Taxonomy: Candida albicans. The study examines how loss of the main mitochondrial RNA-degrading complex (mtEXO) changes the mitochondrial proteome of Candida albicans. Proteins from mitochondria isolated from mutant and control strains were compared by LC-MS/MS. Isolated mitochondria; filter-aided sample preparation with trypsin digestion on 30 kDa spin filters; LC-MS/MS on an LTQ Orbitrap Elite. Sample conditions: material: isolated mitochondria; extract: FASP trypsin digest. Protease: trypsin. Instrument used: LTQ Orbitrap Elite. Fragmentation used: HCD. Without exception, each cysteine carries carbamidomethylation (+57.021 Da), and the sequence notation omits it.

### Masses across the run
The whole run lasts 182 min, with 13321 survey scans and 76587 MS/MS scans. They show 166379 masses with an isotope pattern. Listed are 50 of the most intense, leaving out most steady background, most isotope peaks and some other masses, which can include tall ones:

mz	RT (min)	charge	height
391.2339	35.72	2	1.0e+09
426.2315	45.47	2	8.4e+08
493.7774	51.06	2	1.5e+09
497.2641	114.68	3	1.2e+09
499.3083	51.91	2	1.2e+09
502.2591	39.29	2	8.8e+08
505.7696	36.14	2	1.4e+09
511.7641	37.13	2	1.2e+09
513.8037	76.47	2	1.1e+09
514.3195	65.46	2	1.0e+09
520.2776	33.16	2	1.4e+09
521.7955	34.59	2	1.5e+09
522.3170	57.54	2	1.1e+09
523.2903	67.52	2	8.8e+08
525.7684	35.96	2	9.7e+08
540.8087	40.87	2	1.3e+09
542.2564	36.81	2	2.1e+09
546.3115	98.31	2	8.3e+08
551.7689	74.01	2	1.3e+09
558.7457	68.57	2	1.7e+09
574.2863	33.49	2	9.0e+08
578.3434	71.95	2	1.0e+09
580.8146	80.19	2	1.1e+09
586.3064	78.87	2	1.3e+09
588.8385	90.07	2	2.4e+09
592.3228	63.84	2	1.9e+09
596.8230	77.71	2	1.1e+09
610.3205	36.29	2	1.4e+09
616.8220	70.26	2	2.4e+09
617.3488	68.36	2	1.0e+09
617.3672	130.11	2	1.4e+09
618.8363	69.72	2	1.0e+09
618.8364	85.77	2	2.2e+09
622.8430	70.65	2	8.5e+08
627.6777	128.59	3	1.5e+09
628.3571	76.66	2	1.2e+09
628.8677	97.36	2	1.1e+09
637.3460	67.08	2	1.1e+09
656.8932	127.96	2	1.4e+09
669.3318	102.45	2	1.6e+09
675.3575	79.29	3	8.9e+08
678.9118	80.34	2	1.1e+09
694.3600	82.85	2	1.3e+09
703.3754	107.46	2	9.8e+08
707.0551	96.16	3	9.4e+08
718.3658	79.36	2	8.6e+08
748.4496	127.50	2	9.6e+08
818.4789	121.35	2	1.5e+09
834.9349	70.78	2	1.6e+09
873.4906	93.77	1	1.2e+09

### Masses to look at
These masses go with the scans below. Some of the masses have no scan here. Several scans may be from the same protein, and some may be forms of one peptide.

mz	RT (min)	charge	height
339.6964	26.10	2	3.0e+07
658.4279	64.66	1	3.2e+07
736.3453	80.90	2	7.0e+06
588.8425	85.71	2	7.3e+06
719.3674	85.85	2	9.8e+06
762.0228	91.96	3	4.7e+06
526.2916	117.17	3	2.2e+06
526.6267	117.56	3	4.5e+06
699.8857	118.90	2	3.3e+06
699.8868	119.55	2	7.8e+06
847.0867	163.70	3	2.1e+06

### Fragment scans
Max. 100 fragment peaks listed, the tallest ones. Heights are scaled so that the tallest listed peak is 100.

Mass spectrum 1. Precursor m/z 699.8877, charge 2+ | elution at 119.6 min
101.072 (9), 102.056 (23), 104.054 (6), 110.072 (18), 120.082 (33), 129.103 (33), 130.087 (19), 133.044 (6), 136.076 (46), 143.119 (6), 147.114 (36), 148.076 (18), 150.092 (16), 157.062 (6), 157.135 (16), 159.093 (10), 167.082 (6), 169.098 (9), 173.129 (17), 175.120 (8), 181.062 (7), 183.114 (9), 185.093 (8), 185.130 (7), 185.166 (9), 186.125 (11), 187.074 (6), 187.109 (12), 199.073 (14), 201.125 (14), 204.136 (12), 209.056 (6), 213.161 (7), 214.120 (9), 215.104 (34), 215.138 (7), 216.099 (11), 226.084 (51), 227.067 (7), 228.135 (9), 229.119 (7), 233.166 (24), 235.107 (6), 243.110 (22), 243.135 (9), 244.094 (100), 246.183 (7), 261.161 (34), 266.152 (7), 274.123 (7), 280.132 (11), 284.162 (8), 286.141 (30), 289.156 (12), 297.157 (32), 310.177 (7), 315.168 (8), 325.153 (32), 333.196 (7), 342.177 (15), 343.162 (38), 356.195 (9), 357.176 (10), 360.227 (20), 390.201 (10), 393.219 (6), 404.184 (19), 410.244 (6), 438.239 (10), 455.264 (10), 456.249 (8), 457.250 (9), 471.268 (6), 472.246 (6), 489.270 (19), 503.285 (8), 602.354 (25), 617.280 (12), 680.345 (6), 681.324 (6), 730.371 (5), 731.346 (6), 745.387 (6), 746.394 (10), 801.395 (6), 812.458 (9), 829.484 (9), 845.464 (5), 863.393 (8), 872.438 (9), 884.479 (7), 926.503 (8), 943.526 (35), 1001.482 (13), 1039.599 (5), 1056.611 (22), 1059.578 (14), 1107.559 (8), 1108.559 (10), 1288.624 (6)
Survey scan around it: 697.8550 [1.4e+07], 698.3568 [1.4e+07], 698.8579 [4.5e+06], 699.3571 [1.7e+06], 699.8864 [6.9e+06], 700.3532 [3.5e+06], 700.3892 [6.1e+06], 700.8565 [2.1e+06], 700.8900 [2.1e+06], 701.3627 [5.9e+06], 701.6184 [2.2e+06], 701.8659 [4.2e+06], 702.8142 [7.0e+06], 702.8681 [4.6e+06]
Peptide candidates: {"ENVLNQVLENVK": "very high, 99%"}
Peaks accounted for:
101.072 Q immonium
102.056 a1
129.103 y1-H2O
130.087 y1-NH3
147.114 y1
216.099 a2
226.084 b2-H2O
227.067 b2-NH3
244.094 b2
246.183 y2
315.168 a3
325.153 b3-H2O
342.177 int NQV
343.162 b3
356.195 int LNQ
360.227 y3
438.239 b4-H2O
455.264 int VLNQ
456.249 b4
472.246 y4-NH3
489.270 y4
602.354 y5
680.345 b6-H2O
681.324 b6-NH3
812.458 y7-NH3
829.484 y7
926.503 y8-NH3
943.526 y8
1056.611 y9

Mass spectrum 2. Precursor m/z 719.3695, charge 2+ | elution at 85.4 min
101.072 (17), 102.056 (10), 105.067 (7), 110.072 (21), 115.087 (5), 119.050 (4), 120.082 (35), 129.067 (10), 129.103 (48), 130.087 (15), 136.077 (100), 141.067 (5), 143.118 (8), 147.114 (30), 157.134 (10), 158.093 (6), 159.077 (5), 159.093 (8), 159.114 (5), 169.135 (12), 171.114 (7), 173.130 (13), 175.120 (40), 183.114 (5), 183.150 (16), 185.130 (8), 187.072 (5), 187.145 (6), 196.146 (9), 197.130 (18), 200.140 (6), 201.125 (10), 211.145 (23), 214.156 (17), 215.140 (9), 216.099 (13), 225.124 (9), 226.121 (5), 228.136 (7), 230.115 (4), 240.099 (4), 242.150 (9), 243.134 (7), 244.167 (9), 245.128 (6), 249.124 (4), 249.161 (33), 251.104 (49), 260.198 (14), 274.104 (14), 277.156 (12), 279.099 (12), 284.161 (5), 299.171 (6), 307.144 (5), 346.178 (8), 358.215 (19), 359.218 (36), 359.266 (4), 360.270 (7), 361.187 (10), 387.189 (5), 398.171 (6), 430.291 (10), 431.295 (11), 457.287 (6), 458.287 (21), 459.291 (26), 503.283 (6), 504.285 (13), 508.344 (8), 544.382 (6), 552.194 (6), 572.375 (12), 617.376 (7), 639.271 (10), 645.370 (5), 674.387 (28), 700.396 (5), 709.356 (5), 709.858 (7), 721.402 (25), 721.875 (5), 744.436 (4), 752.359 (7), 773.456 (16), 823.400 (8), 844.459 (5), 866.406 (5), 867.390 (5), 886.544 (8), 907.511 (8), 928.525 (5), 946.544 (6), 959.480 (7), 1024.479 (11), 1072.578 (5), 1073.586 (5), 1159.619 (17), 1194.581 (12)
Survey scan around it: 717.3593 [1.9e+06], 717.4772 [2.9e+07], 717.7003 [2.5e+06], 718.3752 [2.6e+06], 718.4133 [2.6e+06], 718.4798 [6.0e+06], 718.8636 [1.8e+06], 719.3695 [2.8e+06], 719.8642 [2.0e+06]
Peptide candidates: {"DYSGEIVGLGSNVK": "high, 90%"}
Peaks accounted for:
102.056 E immonium
129.103 y1-H2O
130.087 y1-NH3
136.077 Y immonium
147.114 y1
228.136 int GLG
251.104 a2
274.104 int SGE
279.099 b2
387.189 int SGEI
504.285 y5
552.194 b5
674.387 y7
773.456 y8
886.544 y9

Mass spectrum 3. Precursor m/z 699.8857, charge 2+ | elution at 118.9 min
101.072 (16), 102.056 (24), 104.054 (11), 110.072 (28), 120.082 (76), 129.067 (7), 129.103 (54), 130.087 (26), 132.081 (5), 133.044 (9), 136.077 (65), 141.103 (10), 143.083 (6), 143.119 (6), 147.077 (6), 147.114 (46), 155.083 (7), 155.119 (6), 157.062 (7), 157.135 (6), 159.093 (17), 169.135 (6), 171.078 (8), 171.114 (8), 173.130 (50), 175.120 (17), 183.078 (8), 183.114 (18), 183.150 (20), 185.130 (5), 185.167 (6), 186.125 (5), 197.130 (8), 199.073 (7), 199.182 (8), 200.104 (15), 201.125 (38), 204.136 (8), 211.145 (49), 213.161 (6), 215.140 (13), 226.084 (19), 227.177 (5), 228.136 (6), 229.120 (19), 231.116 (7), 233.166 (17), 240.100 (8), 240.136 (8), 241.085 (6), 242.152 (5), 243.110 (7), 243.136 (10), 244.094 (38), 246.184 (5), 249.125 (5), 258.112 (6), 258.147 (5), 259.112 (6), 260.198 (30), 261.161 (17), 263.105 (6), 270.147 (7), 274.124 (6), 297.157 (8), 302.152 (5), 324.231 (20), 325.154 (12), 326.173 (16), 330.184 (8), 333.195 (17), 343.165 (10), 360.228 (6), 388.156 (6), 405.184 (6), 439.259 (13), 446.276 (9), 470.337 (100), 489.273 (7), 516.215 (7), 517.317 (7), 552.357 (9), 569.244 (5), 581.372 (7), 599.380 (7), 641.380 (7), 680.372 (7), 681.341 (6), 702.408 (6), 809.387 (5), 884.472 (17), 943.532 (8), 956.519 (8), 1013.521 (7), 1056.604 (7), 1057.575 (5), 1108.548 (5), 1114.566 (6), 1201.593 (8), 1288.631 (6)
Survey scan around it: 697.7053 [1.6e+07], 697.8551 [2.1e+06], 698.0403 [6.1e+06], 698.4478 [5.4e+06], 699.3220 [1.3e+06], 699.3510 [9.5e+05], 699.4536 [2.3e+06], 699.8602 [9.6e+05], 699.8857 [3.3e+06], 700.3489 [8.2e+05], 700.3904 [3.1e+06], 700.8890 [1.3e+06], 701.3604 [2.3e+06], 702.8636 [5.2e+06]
Same precursor as scan 1. Recurring here: that scan's b2, b3, y1, y2, y3, y4, y8 and y9.
Peptide candidates: {"ENVLNQVLENVK": "high, 90%"}
Peaks accounted for:
101.072 Q immonium
102.056 a1
129.103 y1-H2O
130.087 y1-NH3
147.114 y1
226.084 b2-H2O
244.094 b2
246.184 y2
325.154 b3-H2O
343.165 b3
360.228 y3
489.273 y4
943.532 y8
1056.604 y9

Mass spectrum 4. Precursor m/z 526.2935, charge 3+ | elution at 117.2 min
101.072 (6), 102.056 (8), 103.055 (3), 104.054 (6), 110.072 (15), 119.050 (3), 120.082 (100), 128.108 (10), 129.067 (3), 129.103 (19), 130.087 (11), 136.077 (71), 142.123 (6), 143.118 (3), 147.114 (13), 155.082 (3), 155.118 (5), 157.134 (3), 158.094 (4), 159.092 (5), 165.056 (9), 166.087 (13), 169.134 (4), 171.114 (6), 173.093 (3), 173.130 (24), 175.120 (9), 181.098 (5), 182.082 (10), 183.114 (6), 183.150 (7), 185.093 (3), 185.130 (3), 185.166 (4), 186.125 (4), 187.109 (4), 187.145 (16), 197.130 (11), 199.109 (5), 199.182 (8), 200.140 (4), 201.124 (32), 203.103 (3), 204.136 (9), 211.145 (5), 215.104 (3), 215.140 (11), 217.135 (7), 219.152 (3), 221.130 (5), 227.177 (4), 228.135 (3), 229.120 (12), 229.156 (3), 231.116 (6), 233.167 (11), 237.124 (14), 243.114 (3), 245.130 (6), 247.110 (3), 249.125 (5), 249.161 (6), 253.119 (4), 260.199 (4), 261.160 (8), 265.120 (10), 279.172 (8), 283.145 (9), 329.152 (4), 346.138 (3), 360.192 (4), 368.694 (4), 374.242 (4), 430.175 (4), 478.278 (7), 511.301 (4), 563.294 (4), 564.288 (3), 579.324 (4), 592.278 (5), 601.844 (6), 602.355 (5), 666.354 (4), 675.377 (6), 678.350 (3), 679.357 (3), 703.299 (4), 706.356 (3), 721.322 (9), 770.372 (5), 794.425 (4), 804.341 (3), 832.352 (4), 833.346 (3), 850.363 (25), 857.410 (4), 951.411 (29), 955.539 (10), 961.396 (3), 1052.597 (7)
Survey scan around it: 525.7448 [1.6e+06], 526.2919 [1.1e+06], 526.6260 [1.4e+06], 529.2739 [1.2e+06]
Peptide candidates: {"ITYFPPFSLHGIGK": "very high, 99%"}
Peaks accounted for:
110.072 H immonium
120.082 F immonium
129.103 y1-H2O
130.087 y1-NH3
136.077 Y immonium
147.114 y1
186.125 y2-H2O
187.109 y2-NH3
187.145 a2
197.130 b2-H2O
204.136 y2
215.140 b2
228.135 int GIG
360.192 b3-H2O
374.242 y4
478.278 y9²⁺
511.301 y5
679.357 int PPFSLH
955.539 y9
1052.597 y10

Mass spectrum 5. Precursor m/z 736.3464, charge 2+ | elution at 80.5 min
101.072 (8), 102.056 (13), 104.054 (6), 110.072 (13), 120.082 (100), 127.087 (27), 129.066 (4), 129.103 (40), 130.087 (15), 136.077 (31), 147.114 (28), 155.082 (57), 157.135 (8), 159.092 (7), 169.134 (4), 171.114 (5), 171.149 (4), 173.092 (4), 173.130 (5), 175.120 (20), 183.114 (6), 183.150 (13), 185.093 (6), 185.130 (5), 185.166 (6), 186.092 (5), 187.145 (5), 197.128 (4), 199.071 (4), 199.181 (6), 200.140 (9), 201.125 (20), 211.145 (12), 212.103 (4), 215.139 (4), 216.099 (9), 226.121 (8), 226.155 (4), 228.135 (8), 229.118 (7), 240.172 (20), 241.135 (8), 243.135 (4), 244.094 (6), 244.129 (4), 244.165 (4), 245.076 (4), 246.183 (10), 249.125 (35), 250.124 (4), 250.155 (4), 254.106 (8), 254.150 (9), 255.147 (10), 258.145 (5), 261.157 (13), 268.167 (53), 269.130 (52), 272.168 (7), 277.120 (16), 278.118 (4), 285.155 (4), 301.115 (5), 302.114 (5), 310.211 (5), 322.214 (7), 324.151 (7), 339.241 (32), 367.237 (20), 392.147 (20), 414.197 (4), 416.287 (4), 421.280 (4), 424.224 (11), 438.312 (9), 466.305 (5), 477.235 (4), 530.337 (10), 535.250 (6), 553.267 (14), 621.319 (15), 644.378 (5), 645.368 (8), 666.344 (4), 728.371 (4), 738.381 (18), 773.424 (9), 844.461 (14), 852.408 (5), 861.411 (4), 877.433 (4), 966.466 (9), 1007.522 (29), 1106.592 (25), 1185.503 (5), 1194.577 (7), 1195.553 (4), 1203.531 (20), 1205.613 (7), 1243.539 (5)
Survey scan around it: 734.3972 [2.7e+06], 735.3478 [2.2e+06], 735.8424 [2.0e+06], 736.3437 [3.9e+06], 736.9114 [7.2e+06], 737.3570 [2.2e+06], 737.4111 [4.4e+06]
Peptide candidates: {"FEDLNDAIEYNK as its M+1 isotope": "very high, 99%"}
Peaks accounted for:
102.056 E immonium
120.082 F immonium
129.103 y1-H2O
130.087 y1-NH3
136.077 Y immonium
147.114 y1
244.129 y2-NH3
249.125 a2
261.157 y2
277.120 b2
301.115 int NDA
392.147 b3
414.197 int LNDA
424.224 y3
477.235 int AIEY
535.250 y4-H2O
553.267 y4
666.344 y5
852.408 y7
966.466 y8
1194.577 y10

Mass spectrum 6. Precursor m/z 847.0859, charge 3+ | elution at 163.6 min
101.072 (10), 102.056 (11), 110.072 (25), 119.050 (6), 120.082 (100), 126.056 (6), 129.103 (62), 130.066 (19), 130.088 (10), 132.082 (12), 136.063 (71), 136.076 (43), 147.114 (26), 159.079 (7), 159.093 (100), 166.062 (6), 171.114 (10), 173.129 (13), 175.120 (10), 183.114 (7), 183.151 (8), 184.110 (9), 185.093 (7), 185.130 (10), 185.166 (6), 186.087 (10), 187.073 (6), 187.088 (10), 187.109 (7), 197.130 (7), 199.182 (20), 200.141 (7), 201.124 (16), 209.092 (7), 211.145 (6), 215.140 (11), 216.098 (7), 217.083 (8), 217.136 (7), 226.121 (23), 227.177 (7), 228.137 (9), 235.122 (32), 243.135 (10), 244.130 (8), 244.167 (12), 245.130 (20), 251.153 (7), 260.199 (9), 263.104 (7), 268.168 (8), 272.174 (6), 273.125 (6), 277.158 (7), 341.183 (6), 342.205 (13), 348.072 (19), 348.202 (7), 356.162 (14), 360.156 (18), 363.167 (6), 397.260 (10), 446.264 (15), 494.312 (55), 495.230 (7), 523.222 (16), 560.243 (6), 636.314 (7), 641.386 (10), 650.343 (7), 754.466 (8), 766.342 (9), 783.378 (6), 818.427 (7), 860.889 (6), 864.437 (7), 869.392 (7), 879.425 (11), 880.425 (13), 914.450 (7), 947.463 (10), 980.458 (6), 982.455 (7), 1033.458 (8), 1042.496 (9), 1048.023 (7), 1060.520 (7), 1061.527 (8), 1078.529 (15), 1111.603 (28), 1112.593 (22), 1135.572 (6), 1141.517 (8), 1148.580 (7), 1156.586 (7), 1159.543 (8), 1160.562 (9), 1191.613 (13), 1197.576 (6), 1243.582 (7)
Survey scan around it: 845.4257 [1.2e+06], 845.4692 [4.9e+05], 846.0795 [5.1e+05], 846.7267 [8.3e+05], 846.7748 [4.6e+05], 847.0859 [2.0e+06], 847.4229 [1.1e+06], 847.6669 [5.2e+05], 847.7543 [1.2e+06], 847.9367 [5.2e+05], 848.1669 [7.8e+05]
Peptide candidates: {"DKPFDYIFDTWGGNELFPHLK": "very high, 99%"}
Peaks accounted for:
102.056 E immonium
110.072 H immonium
120.082 F immonium
129.103 y1-H2O
130.088 y1-NH3
136.076 Y immonium
147.114 y1
159.093 W immonium
226.121 b2-H2O
244.130 b2
260.199 y2
341.183 b3
360.156 int PFD
397.260 y3
494.312 y4
523.222 int PFDY
641.386 y5
754.466 y6
766.342 b6
783.378 int PFDYIF
879.425 b7
1111.603 y10
1141.517 b9
1148.580 y19²⁺

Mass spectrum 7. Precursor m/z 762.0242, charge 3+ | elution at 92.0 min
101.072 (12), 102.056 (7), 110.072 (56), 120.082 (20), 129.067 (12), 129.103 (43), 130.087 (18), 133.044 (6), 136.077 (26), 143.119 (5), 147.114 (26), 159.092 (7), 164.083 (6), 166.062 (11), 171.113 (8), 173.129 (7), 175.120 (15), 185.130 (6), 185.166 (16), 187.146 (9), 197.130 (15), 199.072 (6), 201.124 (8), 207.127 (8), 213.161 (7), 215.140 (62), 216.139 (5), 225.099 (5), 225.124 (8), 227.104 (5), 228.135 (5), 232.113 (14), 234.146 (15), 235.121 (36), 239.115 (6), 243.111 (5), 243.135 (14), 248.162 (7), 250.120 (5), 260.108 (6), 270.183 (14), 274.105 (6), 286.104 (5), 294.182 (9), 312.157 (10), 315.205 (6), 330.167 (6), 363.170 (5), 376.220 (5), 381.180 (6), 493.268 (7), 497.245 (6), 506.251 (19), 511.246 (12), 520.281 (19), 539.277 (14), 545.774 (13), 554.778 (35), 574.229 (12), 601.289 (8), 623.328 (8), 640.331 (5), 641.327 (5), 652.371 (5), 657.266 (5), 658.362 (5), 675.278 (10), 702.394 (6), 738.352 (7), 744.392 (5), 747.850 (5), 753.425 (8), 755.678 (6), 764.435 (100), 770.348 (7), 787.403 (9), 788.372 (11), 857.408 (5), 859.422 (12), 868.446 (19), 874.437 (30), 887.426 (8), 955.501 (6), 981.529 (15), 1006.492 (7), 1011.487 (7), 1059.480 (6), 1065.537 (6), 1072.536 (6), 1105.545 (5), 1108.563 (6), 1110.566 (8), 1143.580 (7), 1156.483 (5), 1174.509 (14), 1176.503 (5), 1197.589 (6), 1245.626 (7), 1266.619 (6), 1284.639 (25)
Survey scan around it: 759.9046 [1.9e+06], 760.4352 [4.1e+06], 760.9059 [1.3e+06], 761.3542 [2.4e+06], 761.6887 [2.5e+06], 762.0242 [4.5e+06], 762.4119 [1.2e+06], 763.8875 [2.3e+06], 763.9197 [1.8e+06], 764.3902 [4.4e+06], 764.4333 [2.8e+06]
Peptide candidates: {"N[Deamidated]GTYHTIVGDDPHSFFTGTSK as its M+2 isotope": "high, 90%"}
Peaks accounted for:
110.072 H immonium
120.082 F immonium
129.103 y1-H2O
130.087 y1-NH3
136.077 Y immonium
147.114 y1
216.139 y2-H2O
234.146 y2
270.183 int IVG
274.105 b3
312.157 y6-NH3²⁺
493.268 y5
497.245 y9-H2O²⁺
506.251 y9²⁺
545.774 y10-H2O²⁺
554.778 y10²⁺
574.229 b5
640.331 y6
657.266 b6-H2O
675.278 b6
747.850 y14²⁺
755.678 prec-NH3³⁺
770.348 b7-H2O
787.403 y7
857.408 y8-NH3
874.437 y8
887.426 b8
1011.487 y9
1059.480 b10
1174.509 b11

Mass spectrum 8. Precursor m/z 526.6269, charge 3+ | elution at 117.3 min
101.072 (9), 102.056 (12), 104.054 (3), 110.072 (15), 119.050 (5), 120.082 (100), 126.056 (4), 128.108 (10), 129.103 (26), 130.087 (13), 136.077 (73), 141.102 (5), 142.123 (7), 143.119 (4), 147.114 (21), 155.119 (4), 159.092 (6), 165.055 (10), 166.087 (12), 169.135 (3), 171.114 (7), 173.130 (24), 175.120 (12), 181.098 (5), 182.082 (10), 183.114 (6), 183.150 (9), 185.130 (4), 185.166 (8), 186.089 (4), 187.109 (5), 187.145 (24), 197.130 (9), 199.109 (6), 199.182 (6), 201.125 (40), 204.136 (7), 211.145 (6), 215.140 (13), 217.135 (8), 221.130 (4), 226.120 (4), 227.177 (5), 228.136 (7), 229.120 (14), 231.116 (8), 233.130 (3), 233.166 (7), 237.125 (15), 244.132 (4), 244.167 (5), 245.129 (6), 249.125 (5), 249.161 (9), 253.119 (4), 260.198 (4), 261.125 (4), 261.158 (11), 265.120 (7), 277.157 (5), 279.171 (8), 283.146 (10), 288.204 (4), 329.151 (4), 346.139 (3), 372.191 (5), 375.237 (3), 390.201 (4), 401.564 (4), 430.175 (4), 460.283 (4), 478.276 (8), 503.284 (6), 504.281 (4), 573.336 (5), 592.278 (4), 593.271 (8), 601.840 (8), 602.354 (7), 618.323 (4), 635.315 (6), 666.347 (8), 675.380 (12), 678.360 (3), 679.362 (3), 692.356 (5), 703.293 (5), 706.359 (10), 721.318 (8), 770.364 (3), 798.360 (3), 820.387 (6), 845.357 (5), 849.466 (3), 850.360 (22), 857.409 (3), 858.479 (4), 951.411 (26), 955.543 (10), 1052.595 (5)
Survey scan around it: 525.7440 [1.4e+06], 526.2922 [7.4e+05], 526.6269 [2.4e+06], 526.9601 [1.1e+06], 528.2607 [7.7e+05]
Peptide candidates: {"ITYFPPFSLHGIGK as its M+1 isotope": "moderate, 70%"}
Peaks accounted for:
110.072 H immonium
120.082 F immonium
129.103 y1-H2O
130.087 y1-NH3
136.077 Y immonium
147.114 y1
187.109 y2-NH3
187.145 a2
197.130 b2-H2O
204.136 y2
215.140 b2
228.136 int GIG
478.276 y9²⁺
678.360 b12-H2O²⁺
679.362 int PPFSLH
955.543 y9
1052.595 y10

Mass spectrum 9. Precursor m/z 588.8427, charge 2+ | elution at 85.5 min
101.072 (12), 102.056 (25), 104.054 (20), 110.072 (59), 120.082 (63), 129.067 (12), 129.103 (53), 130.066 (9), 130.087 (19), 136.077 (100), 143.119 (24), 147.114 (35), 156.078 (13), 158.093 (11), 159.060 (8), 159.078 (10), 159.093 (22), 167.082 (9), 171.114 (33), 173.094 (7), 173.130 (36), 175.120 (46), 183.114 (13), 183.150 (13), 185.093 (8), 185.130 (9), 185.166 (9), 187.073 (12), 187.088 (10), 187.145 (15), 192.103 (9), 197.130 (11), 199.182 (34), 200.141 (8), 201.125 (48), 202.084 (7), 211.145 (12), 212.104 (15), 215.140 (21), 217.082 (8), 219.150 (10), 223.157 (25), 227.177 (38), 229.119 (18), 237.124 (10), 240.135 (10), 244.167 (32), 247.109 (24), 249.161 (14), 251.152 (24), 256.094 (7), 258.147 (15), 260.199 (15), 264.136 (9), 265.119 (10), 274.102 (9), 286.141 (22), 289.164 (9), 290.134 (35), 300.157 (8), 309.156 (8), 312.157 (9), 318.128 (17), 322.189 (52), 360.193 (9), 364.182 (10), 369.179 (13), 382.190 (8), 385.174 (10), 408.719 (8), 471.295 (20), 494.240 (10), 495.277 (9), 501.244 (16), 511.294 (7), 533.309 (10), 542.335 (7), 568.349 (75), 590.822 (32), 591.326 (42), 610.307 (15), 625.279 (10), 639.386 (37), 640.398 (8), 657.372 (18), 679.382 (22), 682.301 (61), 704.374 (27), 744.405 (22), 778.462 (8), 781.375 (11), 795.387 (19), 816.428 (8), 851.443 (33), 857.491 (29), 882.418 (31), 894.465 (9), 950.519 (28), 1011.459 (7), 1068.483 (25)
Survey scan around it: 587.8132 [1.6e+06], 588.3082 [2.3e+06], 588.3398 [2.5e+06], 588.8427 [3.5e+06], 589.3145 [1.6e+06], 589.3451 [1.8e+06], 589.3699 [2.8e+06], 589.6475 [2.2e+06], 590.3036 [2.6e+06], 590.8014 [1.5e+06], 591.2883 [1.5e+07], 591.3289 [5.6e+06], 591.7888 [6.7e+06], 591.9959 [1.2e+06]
Peptide candidates: {"ILVFGGATSVGR": "low, 55%"}
Peaks accounted for:
120.082 F immonium
158.093 y1-NH3
175.120 y1
199.182 a2
227.177 b2
704.374 y8
851.443 y9
950.519 y10

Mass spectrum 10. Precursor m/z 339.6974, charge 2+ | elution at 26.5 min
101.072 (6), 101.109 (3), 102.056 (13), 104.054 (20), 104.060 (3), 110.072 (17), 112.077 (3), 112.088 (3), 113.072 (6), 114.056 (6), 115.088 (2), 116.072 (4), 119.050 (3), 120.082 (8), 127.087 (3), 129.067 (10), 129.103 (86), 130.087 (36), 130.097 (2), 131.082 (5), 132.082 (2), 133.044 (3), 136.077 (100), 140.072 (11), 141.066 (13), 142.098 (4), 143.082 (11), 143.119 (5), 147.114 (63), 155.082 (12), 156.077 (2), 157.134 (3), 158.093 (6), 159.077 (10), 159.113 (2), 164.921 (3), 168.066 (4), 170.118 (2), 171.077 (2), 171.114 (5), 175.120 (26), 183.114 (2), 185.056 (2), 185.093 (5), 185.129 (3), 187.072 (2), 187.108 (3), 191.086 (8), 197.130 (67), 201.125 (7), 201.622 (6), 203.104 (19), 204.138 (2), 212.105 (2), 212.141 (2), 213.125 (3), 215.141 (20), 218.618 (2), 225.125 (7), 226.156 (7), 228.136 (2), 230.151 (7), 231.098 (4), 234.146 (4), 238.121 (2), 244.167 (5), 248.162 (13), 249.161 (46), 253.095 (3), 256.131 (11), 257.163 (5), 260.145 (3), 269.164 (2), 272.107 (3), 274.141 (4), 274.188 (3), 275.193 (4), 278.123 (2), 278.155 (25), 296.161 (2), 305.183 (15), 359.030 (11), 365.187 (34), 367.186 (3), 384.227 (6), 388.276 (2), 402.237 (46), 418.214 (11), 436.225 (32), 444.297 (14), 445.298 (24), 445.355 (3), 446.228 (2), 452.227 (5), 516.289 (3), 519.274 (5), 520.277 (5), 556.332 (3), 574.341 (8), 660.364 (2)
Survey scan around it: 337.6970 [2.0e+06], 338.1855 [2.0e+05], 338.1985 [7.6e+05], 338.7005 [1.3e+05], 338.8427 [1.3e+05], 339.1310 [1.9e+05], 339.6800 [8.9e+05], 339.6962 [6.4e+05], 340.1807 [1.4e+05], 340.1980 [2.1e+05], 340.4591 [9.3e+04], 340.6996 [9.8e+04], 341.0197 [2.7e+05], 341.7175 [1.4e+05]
Peptide candidates: no confident match

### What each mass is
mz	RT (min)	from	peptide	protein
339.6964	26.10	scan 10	unlabelled	-
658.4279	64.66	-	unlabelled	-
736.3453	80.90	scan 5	FEDLNDAIEYNK as its M+1 isotope	Enoyl reductase (ER) domain-containing protein (Q59T48)
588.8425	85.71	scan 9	ILVFGGATSVGR (uncertain)	Enoyl reductase (ER) domain-containing protein (Q59T48), if the peptide is right
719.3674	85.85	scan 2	DYSGEIVGLGSNVK	Enoyl reductase (ER) domain-containing protein (Q59T48)
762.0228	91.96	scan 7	N[Deamidated]GTYHTIVGDDPHSFFTGTSK as its M+2 isotope	Enoyl reductase (ER) domain-containing protein (Q59T48)
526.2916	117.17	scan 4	ITYFPPFSLHGIGK	Enoyl reductase (ER) domain-containing protein (Q59T48)
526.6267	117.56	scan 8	ITYFPPFSLHGIGK as its M+1 isotope (uncertain)	Enoyl reductase (ER) domain-containing protein (Q59T48), if the peptide is right
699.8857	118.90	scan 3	ENVLNQVLENVK	Enoyl reductase (ER) domain-containing protein (Q59T48)
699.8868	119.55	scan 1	ENVLNQVLENVK	Enoyl reductase (ER) domain-containing protein (Q59T48)
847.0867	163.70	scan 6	DKPFDYIFDTWGGNELFPHLK	Enoyl reductase (ER) domain-containing protein (Q59T48)

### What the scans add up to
- Scans 1, 2, 3, 4, 5, 6 and 7: 6 peptides of Enoyl reductase (ER) domain-containing protein (CAALFM_C205570CA, Q59T48). These scans cover residues 61-88, 212-244, 250-270 and 322-333 of its 349 residues. Scans 8 and 9 may belong here too.